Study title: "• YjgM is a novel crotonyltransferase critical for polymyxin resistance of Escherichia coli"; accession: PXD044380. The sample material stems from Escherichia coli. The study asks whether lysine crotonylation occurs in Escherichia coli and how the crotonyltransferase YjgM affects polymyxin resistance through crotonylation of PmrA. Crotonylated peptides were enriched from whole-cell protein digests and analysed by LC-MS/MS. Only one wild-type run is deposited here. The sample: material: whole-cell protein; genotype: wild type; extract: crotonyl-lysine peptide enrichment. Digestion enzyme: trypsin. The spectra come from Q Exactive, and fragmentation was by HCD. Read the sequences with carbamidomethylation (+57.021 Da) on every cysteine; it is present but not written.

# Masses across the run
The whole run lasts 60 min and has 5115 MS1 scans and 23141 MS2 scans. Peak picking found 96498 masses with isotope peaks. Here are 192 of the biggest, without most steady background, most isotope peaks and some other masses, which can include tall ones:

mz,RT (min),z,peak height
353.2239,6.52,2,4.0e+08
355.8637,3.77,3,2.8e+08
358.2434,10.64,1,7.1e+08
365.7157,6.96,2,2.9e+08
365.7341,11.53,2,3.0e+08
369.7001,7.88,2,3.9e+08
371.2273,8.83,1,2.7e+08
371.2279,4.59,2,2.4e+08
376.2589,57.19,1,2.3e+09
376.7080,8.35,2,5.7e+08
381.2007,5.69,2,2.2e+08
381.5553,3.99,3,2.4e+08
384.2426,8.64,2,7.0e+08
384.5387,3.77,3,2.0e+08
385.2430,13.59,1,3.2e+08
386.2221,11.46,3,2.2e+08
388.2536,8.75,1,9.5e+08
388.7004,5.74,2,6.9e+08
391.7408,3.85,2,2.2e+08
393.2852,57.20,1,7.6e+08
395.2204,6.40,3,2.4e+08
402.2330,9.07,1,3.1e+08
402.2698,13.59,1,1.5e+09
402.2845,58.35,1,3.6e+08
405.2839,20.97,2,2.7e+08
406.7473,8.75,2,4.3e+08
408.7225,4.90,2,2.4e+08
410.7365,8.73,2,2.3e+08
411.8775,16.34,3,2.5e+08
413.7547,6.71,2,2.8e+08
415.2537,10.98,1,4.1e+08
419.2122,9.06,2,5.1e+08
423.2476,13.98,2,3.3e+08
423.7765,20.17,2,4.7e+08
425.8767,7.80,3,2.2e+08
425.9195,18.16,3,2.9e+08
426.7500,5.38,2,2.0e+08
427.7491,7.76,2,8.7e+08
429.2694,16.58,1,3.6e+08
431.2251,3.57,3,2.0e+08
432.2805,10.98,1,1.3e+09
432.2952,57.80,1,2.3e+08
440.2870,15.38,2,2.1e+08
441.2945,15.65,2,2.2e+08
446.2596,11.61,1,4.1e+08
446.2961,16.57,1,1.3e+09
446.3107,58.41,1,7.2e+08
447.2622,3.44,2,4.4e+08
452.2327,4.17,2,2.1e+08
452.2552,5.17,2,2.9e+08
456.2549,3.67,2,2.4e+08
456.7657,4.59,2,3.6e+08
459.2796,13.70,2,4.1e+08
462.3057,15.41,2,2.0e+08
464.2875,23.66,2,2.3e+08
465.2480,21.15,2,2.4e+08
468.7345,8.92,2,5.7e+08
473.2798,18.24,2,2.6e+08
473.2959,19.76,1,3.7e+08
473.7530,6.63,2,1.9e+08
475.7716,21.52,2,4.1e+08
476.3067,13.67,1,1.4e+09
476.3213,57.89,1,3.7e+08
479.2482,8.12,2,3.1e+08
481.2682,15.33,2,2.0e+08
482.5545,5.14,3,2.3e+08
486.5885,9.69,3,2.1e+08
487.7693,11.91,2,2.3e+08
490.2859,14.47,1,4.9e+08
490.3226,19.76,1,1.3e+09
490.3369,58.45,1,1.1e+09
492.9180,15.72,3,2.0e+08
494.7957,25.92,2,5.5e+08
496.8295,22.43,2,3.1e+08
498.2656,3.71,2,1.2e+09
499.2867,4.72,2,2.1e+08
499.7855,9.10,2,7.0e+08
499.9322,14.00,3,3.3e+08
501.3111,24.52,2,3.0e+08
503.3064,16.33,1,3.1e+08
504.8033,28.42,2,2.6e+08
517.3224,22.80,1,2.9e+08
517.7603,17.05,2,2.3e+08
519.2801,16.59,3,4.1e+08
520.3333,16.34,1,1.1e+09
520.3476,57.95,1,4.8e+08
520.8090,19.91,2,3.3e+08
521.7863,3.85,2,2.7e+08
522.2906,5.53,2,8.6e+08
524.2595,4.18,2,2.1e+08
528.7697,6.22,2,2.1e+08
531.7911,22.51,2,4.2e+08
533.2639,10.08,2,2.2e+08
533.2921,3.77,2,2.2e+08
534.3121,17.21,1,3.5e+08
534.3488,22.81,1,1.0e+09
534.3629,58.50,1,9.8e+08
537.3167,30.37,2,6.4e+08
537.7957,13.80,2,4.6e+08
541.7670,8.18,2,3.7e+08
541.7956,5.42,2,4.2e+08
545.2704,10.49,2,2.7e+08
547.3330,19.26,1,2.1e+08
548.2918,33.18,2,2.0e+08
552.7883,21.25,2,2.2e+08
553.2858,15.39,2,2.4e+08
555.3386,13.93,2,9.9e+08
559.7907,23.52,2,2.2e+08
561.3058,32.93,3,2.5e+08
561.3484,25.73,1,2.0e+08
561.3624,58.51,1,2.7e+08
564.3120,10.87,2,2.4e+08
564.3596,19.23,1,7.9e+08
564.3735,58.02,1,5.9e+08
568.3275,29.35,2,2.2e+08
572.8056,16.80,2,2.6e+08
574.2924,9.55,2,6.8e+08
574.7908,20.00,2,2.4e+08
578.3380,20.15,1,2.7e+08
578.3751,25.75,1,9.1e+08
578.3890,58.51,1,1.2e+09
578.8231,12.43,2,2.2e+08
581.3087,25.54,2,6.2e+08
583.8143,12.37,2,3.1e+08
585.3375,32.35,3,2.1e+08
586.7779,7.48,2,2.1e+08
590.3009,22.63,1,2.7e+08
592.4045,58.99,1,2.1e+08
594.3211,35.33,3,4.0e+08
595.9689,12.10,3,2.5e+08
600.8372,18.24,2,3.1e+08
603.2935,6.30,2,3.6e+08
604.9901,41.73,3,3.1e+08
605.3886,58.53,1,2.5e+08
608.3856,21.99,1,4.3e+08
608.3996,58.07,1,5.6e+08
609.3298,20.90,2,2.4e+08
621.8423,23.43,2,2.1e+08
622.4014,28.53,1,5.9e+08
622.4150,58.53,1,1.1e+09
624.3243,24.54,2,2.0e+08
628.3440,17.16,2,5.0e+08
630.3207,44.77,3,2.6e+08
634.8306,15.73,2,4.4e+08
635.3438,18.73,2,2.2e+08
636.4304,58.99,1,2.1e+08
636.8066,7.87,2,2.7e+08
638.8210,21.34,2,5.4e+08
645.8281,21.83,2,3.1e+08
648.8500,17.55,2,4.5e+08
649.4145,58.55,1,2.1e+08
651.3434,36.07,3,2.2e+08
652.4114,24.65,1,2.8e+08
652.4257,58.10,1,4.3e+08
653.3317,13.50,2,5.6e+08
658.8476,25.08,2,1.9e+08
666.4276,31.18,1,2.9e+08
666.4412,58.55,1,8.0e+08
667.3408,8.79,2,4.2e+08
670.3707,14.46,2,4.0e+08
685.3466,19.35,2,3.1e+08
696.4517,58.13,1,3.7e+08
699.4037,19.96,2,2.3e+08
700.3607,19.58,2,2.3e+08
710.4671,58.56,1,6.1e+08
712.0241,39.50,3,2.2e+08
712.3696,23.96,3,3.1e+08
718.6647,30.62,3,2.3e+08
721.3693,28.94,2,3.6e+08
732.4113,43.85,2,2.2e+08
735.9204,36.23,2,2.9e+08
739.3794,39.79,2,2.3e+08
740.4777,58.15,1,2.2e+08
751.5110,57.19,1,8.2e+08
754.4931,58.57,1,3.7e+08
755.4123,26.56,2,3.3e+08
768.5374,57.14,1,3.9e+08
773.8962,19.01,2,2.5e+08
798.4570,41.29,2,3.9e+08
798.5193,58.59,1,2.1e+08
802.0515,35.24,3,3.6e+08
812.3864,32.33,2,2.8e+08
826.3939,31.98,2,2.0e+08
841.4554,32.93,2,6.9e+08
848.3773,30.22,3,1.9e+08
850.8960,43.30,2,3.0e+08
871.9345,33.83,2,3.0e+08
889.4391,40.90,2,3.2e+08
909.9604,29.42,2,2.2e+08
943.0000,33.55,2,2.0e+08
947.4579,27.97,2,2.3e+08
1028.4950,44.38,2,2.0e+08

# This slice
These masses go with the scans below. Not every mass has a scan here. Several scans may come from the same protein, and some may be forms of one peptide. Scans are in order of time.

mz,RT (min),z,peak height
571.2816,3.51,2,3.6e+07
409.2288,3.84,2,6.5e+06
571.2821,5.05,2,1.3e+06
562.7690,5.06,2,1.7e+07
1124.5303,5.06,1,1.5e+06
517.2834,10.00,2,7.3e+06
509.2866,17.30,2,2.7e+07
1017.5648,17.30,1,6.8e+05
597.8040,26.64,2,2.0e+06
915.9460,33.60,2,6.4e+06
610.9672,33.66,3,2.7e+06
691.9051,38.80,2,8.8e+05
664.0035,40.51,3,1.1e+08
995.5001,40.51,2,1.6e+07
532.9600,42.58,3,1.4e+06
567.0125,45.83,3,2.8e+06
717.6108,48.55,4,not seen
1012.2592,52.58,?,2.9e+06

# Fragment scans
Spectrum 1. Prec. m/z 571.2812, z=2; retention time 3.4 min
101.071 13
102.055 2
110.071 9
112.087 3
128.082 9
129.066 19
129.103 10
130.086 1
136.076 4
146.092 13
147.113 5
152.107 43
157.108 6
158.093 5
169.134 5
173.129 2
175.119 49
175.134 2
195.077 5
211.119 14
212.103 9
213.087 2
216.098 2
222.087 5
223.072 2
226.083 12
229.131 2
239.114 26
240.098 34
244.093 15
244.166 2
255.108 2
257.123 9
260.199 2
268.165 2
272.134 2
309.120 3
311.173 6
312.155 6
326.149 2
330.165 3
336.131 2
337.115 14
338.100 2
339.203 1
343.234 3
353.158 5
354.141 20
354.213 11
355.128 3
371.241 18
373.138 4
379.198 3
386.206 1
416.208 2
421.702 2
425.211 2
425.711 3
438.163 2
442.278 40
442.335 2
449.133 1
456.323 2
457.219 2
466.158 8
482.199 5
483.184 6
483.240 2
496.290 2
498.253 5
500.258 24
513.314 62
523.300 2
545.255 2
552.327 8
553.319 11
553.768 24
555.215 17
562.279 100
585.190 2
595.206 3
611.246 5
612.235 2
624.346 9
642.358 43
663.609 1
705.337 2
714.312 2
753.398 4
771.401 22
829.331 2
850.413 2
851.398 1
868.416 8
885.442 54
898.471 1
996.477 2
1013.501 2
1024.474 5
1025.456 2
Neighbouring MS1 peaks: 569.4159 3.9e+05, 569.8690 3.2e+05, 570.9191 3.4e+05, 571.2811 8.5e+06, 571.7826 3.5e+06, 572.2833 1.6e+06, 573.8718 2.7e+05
Putative peptide: QQNEEAAK[Crotonyl]R
How sure: high, 99%
Other possibilities: nothing close
Peak annotations: a1 at 101.071, imm E at 102.055, imm R-NH3 at 112.087, y1-H2O at 157.108, y1-NH3 at 158.093, y1 at 175.119, internal NE-CO at 216.098, internal NE-H2O at 226.083, a2 at 229.131, b2-H2O at 239.114, b2-NH3 at 240.098, internal NE at 244.093, b2 at 257.123, internal AK[Crotonyl] at 268.165, internal AAK[Crotonyl] at 339.203, b3-H2O at 353.158, b3-NH3 at 354.141, y2-NH3 at 354.213, internal NEE-H2O at 355.128, y2 at 371.241, internal NEE at 373.138, y6²⁺ at 386.206, y3 at 442.278, b4-H2O at 482.199, b4-NH3 at 483.184, y4-NH3 at 496.290, y8-H2O²⁺ at 498.253, y4 at 513.314, prec-H2O²⁺ at 562.279, b5-H2O at 611.246, y5-H2O at 624.346, y5 at 642.358, y6 at 771.401, y7-NH3 at 868.416, y7 at 885.442, y8-NH3 at 996.477, y8 at 1013.501

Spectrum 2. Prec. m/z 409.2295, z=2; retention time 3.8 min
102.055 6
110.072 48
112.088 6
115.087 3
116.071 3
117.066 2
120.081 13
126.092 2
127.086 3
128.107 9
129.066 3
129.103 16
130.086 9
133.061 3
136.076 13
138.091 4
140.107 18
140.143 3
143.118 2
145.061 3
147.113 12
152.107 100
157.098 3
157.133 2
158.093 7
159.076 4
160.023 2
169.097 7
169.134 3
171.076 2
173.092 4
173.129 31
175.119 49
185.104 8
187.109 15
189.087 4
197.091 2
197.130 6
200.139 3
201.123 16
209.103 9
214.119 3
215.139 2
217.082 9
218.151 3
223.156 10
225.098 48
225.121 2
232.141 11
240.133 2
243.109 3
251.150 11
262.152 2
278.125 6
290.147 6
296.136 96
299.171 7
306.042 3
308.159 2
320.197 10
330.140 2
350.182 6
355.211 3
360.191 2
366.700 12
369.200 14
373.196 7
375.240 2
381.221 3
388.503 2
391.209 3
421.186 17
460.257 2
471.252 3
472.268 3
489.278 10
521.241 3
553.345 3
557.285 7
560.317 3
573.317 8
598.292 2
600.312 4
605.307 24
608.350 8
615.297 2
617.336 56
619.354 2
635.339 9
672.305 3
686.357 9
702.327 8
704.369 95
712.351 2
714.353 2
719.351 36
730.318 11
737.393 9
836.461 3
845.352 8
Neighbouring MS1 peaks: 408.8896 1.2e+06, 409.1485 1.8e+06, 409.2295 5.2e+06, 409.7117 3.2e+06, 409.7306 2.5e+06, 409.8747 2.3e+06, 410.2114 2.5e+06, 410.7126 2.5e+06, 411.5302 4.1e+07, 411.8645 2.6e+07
Putative peptide: ISGANLSR
How sure: high, 98%
Other possibilities: nothing close
Peak annotations: imm R-NH3 at 112.088, y1-NH3 at 158.093, a2 at 173.129, y1 at 175.119, b2 at 201.123, b3-H2O at 240.133, internal GAN at 243.109, y2 at 262.152, internal ANL at 299.171, internal SGAN at 330.140, y3 at 375.240, y4 at 489.278, y5 at 560.317, y6-NH3 at 600.312, y6 at 617.336, y7-H2O at 686.357, y7 at 704.369

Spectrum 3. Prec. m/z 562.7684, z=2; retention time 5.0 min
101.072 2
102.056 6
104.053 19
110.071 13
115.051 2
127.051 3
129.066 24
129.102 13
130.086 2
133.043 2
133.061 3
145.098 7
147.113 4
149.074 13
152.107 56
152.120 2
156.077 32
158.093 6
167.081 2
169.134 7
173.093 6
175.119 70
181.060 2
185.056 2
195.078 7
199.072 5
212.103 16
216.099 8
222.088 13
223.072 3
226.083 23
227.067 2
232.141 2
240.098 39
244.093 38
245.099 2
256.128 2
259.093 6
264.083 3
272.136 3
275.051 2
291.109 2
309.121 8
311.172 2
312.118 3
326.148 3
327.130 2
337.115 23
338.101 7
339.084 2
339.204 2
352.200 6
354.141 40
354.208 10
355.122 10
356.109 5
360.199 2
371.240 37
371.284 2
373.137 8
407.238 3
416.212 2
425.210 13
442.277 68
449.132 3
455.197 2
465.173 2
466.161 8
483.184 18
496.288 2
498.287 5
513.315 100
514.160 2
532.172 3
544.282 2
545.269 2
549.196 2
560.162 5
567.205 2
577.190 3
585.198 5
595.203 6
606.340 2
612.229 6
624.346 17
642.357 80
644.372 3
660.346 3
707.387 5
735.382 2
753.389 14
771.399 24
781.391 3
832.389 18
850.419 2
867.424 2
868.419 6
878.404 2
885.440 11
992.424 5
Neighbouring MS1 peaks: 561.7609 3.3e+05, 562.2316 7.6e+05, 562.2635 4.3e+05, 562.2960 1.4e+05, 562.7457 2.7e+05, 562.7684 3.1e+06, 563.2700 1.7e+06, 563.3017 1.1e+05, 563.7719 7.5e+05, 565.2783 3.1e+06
Relative to scan 1, the neutral mass is about 17.03 Da lighter. Shared peaks include scan 1's y1, y2, y3, y4, y5, y6 and y7. Shifted by that mass: that scan's b2 to 240.098.
Putative peptide: [Gln->pyro-Glu]-QQNEEAAK[Crotonyl]R
How sure: high, 99%
Other possibilities: nothing close
Peak annotations: imm Q at 101.072, imm E at 102.056, y1-NH3 at 158.093, y1 at 175.119, a2 at 212.103, internal NE-CO at 216.099, b2-H2O at 222.088, b2-NH3 at 223.072, internal NE-H2O at 226.083, b2 at 240.098, internal NE at 244.093, internal EE at 259.093, a3 at 326.148, b3-NH3 at 337.115, internal AAK[Crotonyl] at 339.204, b3 at 354.141, y2 at 371.240, internal NEE at 373.137, y3 at 442.277, b4-H2O at 465.173, b4-NH3 at 466.161, b4 at 483.184, y4-NH3 at 496.288, y4 at 513.315, b5-NH3 at 595.203, b5 at 612.229, y5-H2O at 624.346, y5 at 642.357, y6-H2O at 753.389, y6 at 771.399, y7-H2O at 867.424, y7-NH3 at 868.419, y7 at 885.440

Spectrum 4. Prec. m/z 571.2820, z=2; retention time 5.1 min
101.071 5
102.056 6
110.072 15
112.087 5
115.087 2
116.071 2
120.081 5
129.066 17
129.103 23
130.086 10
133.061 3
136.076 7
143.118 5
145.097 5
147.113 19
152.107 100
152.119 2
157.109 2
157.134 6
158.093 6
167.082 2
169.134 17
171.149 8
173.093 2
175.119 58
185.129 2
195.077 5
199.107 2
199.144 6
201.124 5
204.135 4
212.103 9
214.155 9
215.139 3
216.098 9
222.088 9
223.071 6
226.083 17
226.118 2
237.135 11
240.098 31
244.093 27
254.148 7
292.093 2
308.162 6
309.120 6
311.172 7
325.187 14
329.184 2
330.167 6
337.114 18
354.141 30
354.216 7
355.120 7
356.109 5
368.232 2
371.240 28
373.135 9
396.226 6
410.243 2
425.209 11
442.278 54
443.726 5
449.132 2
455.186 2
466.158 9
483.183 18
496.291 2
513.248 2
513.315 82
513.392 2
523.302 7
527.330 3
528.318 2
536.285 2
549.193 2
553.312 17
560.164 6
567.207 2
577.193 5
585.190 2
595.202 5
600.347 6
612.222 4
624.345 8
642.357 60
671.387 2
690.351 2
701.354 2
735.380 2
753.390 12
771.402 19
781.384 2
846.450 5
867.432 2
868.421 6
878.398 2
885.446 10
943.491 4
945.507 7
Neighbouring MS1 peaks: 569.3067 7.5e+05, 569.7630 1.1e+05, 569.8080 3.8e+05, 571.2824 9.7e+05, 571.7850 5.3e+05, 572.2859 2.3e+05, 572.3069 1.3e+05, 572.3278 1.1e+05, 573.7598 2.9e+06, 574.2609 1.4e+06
Same precursor as scan 1, but 2 min later. Recurring here: scan 1's y1, y2, y3, y4, y5, y6 and y7.
Putative peptide: QQNEEAAK[Crotonyl]R
How sure: high, 99%
Other possibilities: nothing close
Peak annotations: a1 at 101.071, imm E at 102.056, imm R-NH3 at 112.087, y1-H2O at 157.109, y1-NH3 at 158.093, y1 at 175.119, internal NE-CO at 216.098, internal NE-H2O at 226.083, b2-NH3 at 240.098, internal NE at 244.093, b3-NH3 at 354.141, y2-NH3 at 354.216, y2 at 371.240, internal NEE at 373.135, y3 at 442.278, b4-NH3 at 483.183, y4-NH3 at 496.291, y4 at 513.315, b5-NH3 at 612.222, y5-H2O at 624.345, y5 at 642.357, y6-H2O at 753.390, y6 at 771.402, y7-H2O at 867.432, y7-NH3 at 868.421, y7 at 885.446

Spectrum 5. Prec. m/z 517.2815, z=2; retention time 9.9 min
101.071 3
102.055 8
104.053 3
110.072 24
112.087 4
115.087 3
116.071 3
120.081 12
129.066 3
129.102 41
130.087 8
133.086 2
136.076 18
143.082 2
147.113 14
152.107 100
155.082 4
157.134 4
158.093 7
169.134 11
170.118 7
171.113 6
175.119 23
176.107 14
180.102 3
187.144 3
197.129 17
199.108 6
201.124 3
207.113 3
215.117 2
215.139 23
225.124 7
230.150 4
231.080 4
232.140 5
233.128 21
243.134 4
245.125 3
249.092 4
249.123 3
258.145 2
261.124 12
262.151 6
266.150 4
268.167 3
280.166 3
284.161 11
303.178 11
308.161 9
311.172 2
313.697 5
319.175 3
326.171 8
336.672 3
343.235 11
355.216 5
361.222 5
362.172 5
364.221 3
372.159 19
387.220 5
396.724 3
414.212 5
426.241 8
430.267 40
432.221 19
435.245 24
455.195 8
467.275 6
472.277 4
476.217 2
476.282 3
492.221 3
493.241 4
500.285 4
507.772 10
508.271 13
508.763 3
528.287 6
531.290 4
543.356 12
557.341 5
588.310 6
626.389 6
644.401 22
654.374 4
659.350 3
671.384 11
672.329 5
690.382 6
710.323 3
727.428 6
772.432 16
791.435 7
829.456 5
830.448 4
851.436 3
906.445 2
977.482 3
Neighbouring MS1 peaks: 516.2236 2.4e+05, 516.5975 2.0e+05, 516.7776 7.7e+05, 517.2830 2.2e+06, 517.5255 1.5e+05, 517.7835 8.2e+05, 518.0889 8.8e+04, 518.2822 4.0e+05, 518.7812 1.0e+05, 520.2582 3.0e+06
Putative peptide: ELM[Oxidation]TISK[Crotonyl]K
How sure: high, 99%
Other possibilities: nothing close
Peak annotations: a1 at 102.055, imm M at 104.053, y1-H2O at 129.102, y1-NH3 at 130.087, y1 at 147.113, a2 at 215.139, b2-H2O at 225.124, b2 at 243.134, y5-H2O²⁺ at 313.697, b3-CH4SO at 326.171, y2 at 343.235, a3 at 362.172, b3-H2O at 372.159, y3 at 430.267, y4 at 543.356, y5-H2O at 626.389, y5 at 644.401, y6 at 791.435

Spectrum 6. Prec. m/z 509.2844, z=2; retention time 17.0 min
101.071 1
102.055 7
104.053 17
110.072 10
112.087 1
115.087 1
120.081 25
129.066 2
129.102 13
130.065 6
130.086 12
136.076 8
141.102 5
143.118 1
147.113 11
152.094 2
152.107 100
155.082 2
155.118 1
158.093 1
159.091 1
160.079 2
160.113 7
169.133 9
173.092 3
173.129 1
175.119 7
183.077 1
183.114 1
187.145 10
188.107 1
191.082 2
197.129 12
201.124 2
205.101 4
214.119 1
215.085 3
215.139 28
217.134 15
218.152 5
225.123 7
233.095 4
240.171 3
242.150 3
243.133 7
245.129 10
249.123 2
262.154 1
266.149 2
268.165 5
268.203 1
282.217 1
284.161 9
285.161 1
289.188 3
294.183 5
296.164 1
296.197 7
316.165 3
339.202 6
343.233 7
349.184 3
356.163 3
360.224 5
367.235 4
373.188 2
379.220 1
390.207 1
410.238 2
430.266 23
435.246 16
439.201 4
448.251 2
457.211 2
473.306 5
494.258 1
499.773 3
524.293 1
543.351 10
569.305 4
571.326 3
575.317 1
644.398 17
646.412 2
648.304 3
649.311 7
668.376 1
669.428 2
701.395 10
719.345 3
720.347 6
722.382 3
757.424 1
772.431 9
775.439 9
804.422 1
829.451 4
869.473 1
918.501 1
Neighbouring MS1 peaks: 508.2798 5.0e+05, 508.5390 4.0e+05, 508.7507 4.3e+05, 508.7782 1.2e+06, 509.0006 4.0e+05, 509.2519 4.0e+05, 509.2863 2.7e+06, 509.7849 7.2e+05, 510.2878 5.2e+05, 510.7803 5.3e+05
Against scan 5, this peptide measures about 15.99 Da lighter. Shared peaks include scan 5's b2, y1, y2, y3, y4 and y5. Shifted by that mass: scan 5's y6 to 775.439.
Putative peptide: ELMTISK[Crotonyl]K
How sure: high, 99%
Other possibilities: nothing close
Peak annotations: a1 at 102.055, imm M at 104.053, y1-H2O at 129.102, y1-NH3 at 130.086, y1 at 147.113, a2 at 215.139, b2-H2O at 225.123, b2 at 243.133, y2 at 343.233, b3-H2O at 356.163, y6-H2O²⁺ at 379.220, y3 at 430.266, b4-H2O at 457.211, y4 at 543.351, y5 at 644.398, y6-H2O at 757.424, y6 at 775.439

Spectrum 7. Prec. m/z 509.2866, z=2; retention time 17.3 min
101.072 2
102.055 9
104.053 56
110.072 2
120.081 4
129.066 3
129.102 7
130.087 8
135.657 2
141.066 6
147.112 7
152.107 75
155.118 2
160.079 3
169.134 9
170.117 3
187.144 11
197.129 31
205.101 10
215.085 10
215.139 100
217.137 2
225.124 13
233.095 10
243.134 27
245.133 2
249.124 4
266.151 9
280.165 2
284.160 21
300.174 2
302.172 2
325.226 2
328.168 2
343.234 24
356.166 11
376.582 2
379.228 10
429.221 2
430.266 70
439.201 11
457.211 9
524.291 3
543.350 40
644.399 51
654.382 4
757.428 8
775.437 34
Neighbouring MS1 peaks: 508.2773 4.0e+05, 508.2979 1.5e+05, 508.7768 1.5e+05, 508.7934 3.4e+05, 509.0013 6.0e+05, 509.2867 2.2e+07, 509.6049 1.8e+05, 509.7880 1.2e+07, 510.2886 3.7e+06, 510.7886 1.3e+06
The same precursor as scan 6 and at about the same time. Recurring here: that scan's b2, y1, y2, y3, y4, y5 and y6.
Putative peptide: ELMTISK[Crotonyl]K
How sure: high, 99%
Other possibilities: nothing close
Peak annotations: a1 at 102.055, imm M at 104.053, y1-H2O at 129.102, y1-NH3 at 130.087, y1 at 147.112, internal MT-CO at 205.101, internal MT-H2O at 215.085, a2 at 215.139, internal LM-CO at 217.137, b2-H2O at 225.124, internal MT at 233.095, b2 at 243.134, internal LM at 245.133, internal SK[Crotonyl]-H2O at 266.151, internal SK[Crotonyl] at 284.160, internal TIS at 302.172, y2 at 343.234, b3-H2O at 356.166, y3 at 430.266, b4-H2O at 457.211, y4 at 543.350, y5 at 644.399, y6-H2O at 757.428, y6 at 775.437

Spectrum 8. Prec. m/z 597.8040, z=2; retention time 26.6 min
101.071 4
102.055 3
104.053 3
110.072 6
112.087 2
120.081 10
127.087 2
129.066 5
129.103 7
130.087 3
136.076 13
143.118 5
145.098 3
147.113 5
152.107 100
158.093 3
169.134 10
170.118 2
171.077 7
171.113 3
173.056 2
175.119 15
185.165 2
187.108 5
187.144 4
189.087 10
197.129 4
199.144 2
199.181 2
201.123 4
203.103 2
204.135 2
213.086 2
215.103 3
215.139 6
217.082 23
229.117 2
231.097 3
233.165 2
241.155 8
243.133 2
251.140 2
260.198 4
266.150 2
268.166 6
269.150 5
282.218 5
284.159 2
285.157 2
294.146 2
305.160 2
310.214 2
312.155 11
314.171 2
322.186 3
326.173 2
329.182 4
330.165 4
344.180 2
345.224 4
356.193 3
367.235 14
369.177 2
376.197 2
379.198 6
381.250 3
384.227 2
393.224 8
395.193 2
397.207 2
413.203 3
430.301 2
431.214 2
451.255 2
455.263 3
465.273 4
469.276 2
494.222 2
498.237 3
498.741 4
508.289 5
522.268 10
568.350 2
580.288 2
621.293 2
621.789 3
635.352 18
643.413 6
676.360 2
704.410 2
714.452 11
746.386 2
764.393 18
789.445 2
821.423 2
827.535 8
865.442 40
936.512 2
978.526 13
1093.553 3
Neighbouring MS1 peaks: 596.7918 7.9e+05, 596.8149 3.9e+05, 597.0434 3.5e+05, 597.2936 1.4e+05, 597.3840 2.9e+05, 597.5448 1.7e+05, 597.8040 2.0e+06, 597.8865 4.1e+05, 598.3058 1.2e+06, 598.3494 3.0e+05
Putative peptide: TDITELEAFR
How sure: high, 99%
Other possibilities: nothing close
Peak annotations: imm E at 102.055, imm R-NH3 at 112.087, imm F at 120.081, y1-NH3 at 158.093, y1 at 175.119, a2 at 189.087, b2 at 217.082, y2-NH3 at 305.160, b3-H2O at 312.155, internal LEA at 314.171, y2 at 322.186, internal ITE-H2O at 326.173, b3 at 330.165, internal ITE at 344.180, y3-NH3 at 376.197, y3 at 393.224, b4-H2O at 413.203, b4 at 431.214, y4 at 522.268, y5 at 635.352, y6-H2O at 746.386, y6 at 764.393, y7 at 865.442, y8 at 978.526, y9 at 1093.553

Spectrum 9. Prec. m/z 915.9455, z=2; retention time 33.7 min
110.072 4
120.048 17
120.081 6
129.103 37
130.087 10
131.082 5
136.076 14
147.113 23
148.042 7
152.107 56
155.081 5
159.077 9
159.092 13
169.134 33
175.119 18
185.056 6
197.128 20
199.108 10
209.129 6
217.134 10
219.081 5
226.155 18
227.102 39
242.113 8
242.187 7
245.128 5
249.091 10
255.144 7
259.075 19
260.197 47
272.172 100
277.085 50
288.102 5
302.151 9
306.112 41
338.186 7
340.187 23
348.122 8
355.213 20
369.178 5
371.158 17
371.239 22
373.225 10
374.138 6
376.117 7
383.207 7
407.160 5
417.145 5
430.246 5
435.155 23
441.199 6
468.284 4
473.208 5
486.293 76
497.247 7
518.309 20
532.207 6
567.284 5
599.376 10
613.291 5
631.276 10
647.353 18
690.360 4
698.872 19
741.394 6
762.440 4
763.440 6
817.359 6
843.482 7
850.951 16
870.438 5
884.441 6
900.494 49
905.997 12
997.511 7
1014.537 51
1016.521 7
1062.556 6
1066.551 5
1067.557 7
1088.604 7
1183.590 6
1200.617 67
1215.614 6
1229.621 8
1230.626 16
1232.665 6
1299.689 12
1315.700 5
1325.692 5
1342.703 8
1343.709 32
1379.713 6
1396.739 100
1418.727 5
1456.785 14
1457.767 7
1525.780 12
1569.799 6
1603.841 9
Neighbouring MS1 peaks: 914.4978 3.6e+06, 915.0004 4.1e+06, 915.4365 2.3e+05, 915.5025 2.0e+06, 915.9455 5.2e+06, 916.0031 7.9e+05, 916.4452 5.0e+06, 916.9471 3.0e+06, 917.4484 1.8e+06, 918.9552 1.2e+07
Putative peptide: SAM[Oxidation]EPVWNGK[Crotonyl]EFVPR
How sure: high, 99%
Other possibilities: nothing close
Peak annotations: imm F at 120.081, a2 at 131.082, b2 at 159.077, imm W at 159.092, internal PV-CO at 169.134, y1 at 175.119, internal PV at 197.128, internal EP-CO at 199.108, internal AM[Oxidation] at 219.081, internal EP at 227.102, b3-CH4SO at 242.113, internal M[Oxidation]E-CO at 249.091, y2-NH3 at 255.144, internal M[Oxidation]E-H2O at 259.075, y2 at 272.172, internal M[Oxidation]E at 277.085, b3-H2O at 288.102, b3 at 306.112, internal AM[Oxidation]E at 348.122, b4-CH4SO at 371.158, y3 at 371.239, internal M[Oxidation]EP at 374.138, internal PVW at 383.207, a4 at 407.160, b4-H2O at 417.145, b4 at 435.155, internal M[Oxidation]EPV at 473.208, y4 at 518.309, b5 at 532.207, b6 at 631.276, y5 at 647.353, y11-NH3²⁺ at 690.360, y11²⁺ at 698.872, b7 at 817.359, y7 at 900.494, y8-NH3 at 997.511, y8 at 1014.537, y9-NH3 at 1183.590, y9 at 1200.617, y10 at 1299.689, y11-NH3 at 1379.713, y11 at 1396.739, y12 at 1525.780

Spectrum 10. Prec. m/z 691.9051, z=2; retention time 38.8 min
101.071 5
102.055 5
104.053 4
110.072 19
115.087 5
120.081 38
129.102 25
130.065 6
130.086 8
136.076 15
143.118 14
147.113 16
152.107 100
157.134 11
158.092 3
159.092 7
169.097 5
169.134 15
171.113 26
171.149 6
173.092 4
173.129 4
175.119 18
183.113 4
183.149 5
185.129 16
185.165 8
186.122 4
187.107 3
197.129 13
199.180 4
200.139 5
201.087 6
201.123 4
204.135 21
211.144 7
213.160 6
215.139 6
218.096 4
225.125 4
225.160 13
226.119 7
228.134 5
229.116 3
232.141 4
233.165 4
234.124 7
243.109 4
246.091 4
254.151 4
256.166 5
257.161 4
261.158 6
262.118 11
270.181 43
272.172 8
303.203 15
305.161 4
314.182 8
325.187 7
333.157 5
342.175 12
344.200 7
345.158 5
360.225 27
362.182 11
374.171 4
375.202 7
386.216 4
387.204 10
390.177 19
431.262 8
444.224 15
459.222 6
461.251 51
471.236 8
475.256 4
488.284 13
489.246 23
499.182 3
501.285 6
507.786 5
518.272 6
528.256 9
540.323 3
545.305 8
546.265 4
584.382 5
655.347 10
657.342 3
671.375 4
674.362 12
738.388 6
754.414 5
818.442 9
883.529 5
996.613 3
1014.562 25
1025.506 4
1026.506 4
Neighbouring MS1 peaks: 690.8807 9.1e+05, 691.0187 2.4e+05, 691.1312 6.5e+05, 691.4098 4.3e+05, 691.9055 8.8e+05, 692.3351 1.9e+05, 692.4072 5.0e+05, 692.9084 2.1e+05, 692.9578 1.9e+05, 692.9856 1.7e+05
Putative peptide: GLVVPVFK[Crotonyl]DVNK
How sure: fairly high, 90%
Other possibilities: nothing close
Peak annotations: imm F at 120.081, y1-H2O at 129.102, y1-NH3 at 130.086, a2 at 143.118, y1 at 147.113, b2 at 171.113, y2 at 261.158, b3 at 270.181, internal PVF at 344.200, y3 at 360.225, internal FK[Crotonyl]D at 459.222, y4 at 475.256, y8²⁺ at 507.786, internal PVFK[Crotonyl]D at 655.347, y5 at 671.375, internal PVFK[Crotonyl]DV at 754.414, y6 at 818.442, y8 at 1014.562

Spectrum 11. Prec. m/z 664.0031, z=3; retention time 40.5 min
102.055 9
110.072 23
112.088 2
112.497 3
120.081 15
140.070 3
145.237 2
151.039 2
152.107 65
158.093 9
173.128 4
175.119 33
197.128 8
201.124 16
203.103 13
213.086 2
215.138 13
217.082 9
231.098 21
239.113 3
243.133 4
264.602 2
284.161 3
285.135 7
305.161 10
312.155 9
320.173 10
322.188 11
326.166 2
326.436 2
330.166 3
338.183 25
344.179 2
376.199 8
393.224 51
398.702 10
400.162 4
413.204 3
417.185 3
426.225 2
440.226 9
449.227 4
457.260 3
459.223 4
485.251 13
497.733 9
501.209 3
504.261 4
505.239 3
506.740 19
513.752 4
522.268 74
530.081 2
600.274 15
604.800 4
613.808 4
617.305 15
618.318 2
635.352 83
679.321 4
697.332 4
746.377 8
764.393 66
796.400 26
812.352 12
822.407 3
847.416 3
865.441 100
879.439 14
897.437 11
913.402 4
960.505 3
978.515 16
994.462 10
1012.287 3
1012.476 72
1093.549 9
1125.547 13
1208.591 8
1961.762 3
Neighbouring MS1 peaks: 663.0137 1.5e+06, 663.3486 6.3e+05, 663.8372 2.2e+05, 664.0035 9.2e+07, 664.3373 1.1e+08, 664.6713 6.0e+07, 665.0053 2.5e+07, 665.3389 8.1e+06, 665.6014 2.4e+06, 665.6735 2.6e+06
Relative to scan 8, this peptide measures about 795.39 Da heavier. Recurring here: scan 8's y1, y2, y3, y4, y5, y6, y7 and y9. Shifted by that mass: that scan's b2 to 1012.476 (b8 here), b3 to 1125.547 (b9 here).
Putative peptide: VTHFDK[Crotonyl]TDITELEAFR
How sure: fairly high, 90%
Other possibilities: nothing close
Peak annotations: imm E at 102.055, imm H at 110.072, imm R-NH3 at 112.088, imm F at 120.081, y1-NH3 at 158.093, a2 at 173.128, y1 at 175.119, internal IT-H2O at 197.128, b2 at 201.124, internal TE-CO at 203.103, internal TE-H2O at 213.086, internal IT at 215.138, internal TD at 217.082, internal TE at 231.098, internal TH at 239.113, internal EL at 243.133, internal DK[Crotonyl]-CO at 284.161, internal HF at 285.135, y2-NH3 at 305.161, internal DK[Crotonyl] at 312.155, b3-H2O at 320.173, y2 at 322.188, internal TDI at 330.166, b3 at 338.183, internal ITE at 344.179, y3-NH3 at 376.199, y3 at 393.224, b6²⁺ at 398.702, internal HFD at 400.162, internal DK[Crotonyl]T at 413.204, b7-H2O²⁺ at 440.226, b7²⁺ at 449.227, internal FDK[Crotonyl] at 459.223, b4 at 485.251, b8-H2O²⁺ at 497.733, internal THFD at 501.209, y4-H2O at 504.261, y4-NH3 at 505.239, b8²⁺ at 506.740, y4 at 522.268, b5 at 600.274, b10-H2O²⁺ at 604.800, b10²⁺ at 613.808, y5-NH3 at 618.318, y5 at 635.352, y6-H2O at 746.377, y6 at 764.393, b6 at 796.400, y7 at 865.441, b7-H2O at 879.439, b7 at 897.437, y8-H2O at 960.505, b8-H2O at 994.462, b8 at 1012.476, y9 at 1093.549, b9 at 1125.547, b10-H2O at 1208.591

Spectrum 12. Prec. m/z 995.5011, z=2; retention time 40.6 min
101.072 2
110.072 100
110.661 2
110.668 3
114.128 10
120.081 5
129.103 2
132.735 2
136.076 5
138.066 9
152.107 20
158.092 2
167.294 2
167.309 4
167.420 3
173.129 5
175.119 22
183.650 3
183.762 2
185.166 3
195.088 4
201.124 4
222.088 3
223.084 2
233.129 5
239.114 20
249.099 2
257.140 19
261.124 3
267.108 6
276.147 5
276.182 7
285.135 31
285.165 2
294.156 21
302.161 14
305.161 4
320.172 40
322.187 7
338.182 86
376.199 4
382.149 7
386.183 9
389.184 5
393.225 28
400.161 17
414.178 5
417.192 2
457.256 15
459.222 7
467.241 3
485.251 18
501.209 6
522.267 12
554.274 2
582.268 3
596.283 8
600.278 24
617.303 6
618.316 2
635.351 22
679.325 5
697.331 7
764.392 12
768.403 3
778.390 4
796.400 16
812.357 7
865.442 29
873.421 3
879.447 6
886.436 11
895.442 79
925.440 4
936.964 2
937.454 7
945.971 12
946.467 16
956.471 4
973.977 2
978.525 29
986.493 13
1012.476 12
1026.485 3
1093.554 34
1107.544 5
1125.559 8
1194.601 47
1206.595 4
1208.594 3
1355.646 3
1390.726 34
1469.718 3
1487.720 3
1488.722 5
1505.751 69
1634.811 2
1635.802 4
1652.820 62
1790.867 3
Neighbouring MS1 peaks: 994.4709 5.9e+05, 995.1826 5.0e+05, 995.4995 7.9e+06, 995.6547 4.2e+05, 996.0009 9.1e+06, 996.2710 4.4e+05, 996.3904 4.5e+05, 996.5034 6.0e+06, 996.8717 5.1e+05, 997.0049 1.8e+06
The same neutral mass as scan 11, at another charge and at about the same time. Recurring here: scan 11's y1, y2, y3, y4, y5, y6, y7 and y9.
Putative peptide: VTHFDK[Crotonyl]TDITELEAFR
How sure: fairly high, 90%
Other possibilities: nothing close
Peak annotations: imm H at 110.072, imm F at 120.081, y1-NH3 at 158.092, a2 at 173.129, y1 at 175.119, b2 at 201.124, internal TH at 239.114, internal HF-CO at 257.140, internal HF at 285.135, y2-NH3 at 305.161, b3-H2O at 320.172, y2 at 322.187, b3 at 338.182, y3-NH3 at 376.199, internal THF at 386.183, y3 at 393.225, internal HFD at 400.161, a4 at 457.256, internal FDK[Crotonyl] at 459.222, b4-H2O at 467.241, b4 at 485.251, internal THFD at 501.209, y4 at 522.267, b9-H2O²⁺ at 554.274, b5-H2O at 582.268, internal HFDK[Crotonyl] at 596.283, b5 at 600.278, y5 at 635.351, y6 at 764.392, a6 at 768.403, b6-H2O at 778.390, b6 at 796.400, y7 at 865.442, y14-H2O²⁺ at 886.436, y14²⁺ at 895.442, y15-H2O²⁺ at 936.964, y15-NH3²⁺ at 937.454, y15²⁺ at 945.971, y15²⁺ iso1 at 946.467, y8 at 978.525, prec-H2O²⁺ at 986.493, b8 at 1012.476, y9 at 1093.554, b9-H2O at 1107.544, b9 at 1125.559, y10 at 1194.601, b10-H2O at 1208.594, b11 at 1355.646, y11 at 1390.726, y12-NH3 at 1488.722, y12 at 1505.751, y13-H2O at 1634.811, y13-NH3 at 1635.802, y13 at 1652.820

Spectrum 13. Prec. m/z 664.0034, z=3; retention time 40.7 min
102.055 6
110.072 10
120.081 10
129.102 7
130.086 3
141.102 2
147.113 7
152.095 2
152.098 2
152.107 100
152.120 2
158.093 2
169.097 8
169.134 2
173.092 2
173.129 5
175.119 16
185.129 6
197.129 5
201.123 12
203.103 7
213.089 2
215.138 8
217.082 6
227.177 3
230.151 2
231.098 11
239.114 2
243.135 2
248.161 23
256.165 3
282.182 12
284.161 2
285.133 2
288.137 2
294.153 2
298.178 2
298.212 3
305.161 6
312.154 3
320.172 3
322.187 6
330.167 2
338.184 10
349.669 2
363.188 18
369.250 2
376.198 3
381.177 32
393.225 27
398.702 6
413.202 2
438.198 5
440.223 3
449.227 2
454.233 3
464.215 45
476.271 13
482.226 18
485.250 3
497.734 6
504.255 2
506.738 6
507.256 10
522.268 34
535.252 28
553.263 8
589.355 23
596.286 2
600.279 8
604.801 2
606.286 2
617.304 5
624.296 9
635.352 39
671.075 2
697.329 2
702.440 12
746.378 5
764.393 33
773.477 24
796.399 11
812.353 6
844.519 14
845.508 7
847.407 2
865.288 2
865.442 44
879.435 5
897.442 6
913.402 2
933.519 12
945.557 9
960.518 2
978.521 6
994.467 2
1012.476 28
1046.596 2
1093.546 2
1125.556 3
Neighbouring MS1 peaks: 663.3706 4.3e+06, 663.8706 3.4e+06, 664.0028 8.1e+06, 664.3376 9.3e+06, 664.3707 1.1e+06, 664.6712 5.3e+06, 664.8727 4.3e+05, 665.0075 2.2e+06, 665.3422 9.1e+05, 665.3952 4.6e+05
Same neutral mass as scan 12, at another charge and at about the same time. Shared peaks include that scan's y2, y3, y4, y5, y6, y7, y8 and y9.
Putative peptide: VTHFDK[Crotonyl]TDITELEAFR
How sure: fairly high, 90%
Other possibilities: nothing close
Peak annotations: imm E at 102.055, imm H at 110.072, imm F at 120.081, y1-NH3 at 158.093, a2 at 173.129, y1 at 175.119, b2 at 201.123, y2-NH3 at 305.161, internal TDI-H2O at 312.154, b3-H2O at 320.172, y2 at 322.187, internal TDI at 330.167, b3 at 338.184, y3-NH3 at 376.198, y3 at 393.225, b6²⁺ at 398.702, internal DK[Crotonyl]T at 413.202, b7-H2O²⁺ at 440.223, b7²⁺ at 449.227, b4 at 485.250, b8-H2O²⁺ at 497.734, y4-H2O at 504.255, b8²⁺ at 506.738, y4 at 522.268, internal HFDK[Crotonyl] at 596.286, b5 at 600.279, b10-H2O²⁺ at 604.801, y5 at 635.352, y6-H2O at 746.378, y6 at 764.393, b6 at 796.399, y7 at 865.442, b7-H2O at 879.435, b7 at 897.442, y8-H2O at 960.518, y8 at 978.521, b8-H2O at 994.467, b8 at 1012.476, y9 at 1093.546, b9 at 1125.556

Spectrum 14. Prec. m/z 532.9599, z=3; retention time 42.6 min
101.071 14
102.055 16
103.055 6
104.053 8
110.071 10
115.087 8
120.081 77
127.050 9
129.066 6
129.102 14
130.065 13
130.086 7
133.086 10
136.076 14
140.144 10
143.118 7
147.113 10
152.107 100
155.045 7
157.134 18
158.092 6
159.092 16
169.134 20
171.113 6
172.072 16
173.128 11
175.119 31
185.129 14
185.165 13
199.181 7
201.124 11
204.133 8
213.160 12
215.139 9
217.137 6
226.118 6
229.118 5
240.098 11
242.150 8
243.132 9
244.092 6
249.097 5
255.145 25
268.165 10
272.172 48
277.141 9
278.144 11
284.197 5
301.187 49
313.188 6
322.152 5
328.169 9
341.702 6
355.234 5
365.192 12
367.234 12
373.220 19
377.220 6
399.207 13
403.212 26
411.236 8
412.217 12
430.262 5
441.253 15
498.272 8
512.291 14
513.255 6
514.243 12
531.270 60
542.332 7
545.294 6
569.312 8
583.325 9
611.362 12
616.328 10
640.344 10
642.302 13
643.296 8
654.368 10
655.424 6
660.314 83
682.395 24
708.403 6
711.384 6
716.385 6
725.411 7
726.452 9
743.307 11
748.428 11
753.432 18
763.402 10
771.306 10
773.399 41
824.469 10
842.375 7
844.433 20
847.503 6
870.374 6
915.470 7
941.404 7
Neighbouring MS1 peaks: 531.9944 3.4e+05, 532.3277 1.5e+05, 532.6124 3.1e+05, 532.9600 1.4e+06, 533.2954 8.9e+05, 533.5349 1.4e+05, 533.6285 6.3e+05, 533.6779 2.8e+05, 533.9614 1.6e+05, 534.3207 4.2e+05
Putative peptide: IMK[Crotonyl]AVAAALEQMPR
How sure: fairly high, 90%
Other possibilities: nothing close
Peak annotations: imm Q at 101.071, imm E at 102.055, imm M at 104.053, y1-NH3 at 158.092, y1 at 175.119, a2 at 217.137, internal AVA at 242.150, y2-NH3 at 255.145, y2 at 272.172, internal AVAA at 313.188, b6²⁺ at 341.702, internal K[Crotonyl]AV at 367.234, b7²⁺ at 377.220, internal MK[Crotonyl]A at 399.207, y3 at 403.212, b3 at 441.253, internal MK[Crotonyl]AV at 498.272, b4 at 512.291, y4-NH3 at 514.243, y4 at 531.270, b5 at 611.362, y5-H2O at 642.302, y5 at 660.314, b6 at 682.395, b7 at 753.432, y6 at 773.399, b8 at 824.469, y7 at 844.433, y8 at 915.470

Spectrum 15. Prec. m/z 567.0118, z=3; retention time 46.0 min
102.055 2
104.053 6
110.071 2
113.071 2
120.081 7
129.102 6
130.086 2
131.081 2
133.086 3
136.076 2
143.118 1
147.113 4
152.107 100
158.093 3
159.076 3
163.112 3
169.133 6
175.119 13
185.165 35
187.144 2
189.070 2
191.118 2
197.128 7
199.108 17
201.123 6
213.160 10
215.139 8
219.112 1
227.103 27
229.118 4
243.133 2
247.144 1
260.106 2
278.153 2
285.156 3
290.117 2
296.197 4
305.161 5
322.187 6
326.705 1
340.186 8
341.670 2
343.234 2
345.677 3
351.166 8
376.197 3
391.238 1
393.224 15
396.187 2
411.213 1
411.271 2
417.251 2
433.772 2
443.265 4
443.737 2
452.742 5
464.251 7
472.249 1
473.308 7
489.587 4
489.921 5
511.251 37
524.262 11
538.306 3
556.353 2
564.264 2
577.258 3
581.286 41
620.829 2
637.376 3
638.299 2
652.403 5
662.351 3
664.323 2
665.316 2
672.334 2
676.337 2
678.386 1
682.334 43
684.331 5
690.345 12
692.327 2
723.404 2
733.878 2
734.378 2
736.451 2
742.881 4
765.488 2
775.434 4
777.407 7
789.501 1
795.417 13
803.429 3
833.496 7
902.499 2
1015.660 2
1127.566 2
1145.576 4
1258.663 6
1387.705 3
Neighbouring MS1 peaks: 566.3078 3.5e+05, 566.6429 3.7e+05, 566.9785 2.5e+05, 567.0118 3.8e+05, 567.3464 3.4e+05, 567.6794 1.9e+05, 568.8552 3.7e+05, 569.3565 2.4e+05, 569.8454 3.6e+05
Putative peptide: K[Crotonyl]LDVKITPVVFIMK
How sure: medium, 80%
Other possibilities: KLDVK[Crotonyl]ITPVVFIMK [very low, 5%]
Peak annotations, taking the likeliest candidate: imm M at 104.053, imm F at 120.081, y1-H2O at 129.102, y1-NH3 at 130.086, y1 at 147.113, a1 at 169.133, y2 at 278.153, b5²⁺ at 326.705, y3 at 391.238, y7²⁺ at 417.251, b7²⁺ at 433.772, y4 at 538.306, y5 at 637.376, b5 at 652.403, b6 at 765.488, y7 at 833.496

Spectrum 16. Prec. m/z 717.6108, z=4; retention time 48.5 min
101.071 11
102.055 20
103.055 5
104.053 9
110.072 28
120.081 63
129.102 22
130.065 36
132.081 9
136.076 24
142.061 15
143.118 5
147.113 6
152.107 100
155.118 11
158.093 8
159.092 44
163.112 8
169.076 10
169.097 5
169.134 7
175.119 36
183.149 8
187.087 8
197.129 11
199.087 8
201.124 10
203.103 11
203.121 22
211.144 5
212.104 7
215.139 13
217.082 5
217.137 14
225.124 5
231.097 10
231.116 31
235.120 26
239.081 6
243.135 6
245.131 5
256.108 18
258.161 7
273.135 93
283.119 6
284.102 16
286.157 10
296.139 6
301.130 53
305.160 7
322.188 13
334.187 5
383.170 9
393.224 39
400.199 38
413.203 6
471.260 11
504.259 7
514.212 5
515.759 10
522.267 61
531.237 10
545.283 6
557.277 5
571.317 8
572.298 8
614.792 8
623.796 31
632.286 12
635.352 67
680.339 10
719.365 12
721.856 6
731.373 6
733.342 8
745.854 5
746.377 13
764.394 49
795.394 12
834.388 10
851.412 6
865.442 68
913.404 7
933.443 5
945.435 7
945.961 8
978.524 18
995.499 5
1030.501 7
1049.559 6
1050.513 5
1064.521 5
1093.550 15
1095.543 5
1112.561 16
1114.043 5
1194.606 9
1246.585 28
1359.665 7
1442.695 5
Compared with scan 13, the neutral mass is about 877.43 Da heavier. The peaks in common include that scan's y2, y3, y4, y5, y6, y7, y8 and y9.
Putative peptide: NWVMIPHVTHFDK[Crotonyl]TDITELEAFR
How sure: high, 99%
Other possibilities: nothing close
Peak annotations: imm E at 102.055, imm M at 104.053, imm H at 110.072, imm F at 120.081, y1-NH3 at 158.093, imm W at 159.092, y1 at 175.119, internal IP-CO at 183.149, internal IT-H2O at 197.129, internal VT at 201.124, internal TE-CO at 203.103, internal VM-CO at 203.121, internal IP at 211.144, internal IT at 215.139, internal TD at 217.082, internal MI-CO at 217.137, internal EL-H2O at 225.124, internal TE at 231.097, internal VM at 231.116, internal PH at 235.120, internal EL at 243.135, internal MI at 245.131, internal WV-CO at 258.161, a2 at 273.135, b2-H2O at 283.119, b2-NH3 at 284.102, internal WV at 286.157, b2 at 301.130, y2-NH3 at 305.160, y2 at 322.188, internal PHV at 334.187, b3-NH3 at 383.170, y3 at 393.224, b3 at 400.199, internal DK[Crotonyl]T at 413.203, y4-H2O at 504.259, b4-NH3 at 514.212, y4 at 522.267, b4 at 531.237, internal PHVTH at 572.298, y5 at 635.352, internal PHVTHF at 719.365, y6-H2O at 746.377, y6 at 764.394, y7 at 865.442, y15²⁺ at 945.961, y8 at 978.524, y16²⁺ at 995.499, y9 at 1093.550, y18²⁺ at 1112.561, y10 at 1194.606

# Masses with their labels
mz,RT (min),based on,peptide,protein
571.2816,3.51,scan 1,QQNEEAAK[Crotonyl]R,aceF
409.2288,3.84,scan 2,ISGANLSR,aceF
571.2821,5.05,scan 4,QQNEEAAK[Crotonyl]R,aceF
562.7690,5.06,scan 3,[Gln->pyro-Glu]-QQNEEAAK[Crotonyl]R,aceF
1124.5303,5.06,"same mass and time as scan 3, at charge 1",[Gln->pyro-Glu]-QQNEEAAK[Crotonyl]R,aceF
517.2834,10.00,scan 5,ELM[Oxidation]TISK[Crotonyl]K,aceF
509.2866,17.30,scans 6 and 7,ELMTISK[Crotonyl]K,aceF
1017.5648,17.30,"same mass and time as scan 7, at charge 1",ELMTISK[Crotonyl]K,aceF
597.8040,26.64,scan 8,TDITELEAFR,aceF
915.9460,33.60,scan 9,SAM[Oxidation]EPVWNGK[Crotonyl]EFVPR,aceF
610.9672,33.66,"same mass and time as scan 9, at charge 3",SAM[Oxidation]EPVWNGK[Crotonyl]EFVPR,aceF
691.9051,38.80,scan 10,GLVVPVFK[Crotonyl]DVNK,aceF
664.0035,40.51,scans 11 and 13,VTHFDK[Crotonyl]TDITELEAFR,aceF
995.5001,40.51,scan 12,VTHFDK[Crotonyl]TDITELEAFR,aceF
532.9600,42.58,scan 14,IMK[Crotonyl]AVAAALEQMPR,aceF
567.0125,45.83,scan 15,K[Crotonyl]LDVKITPVVFIMK (site uncertain),aceF
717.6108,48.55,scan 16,NWVMIPHVTHFDK[Crotonyl]TDITELEAFR,aceF
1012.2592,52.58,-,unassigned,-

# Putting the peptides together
- Scans 1, 2, 3, 4, 5, 6, 7, 8, 9, 10, 11, 12, 13, 14, 15 and 16: 10 peptides of Dihydrolipoyllysine-residue acetyltransferase component of pyruvate dehydrogenase complex (aceF, P06959). These scans cover residues 411-441, 443-476, 505-516, 525-532 and 578-592 of its 630 residues.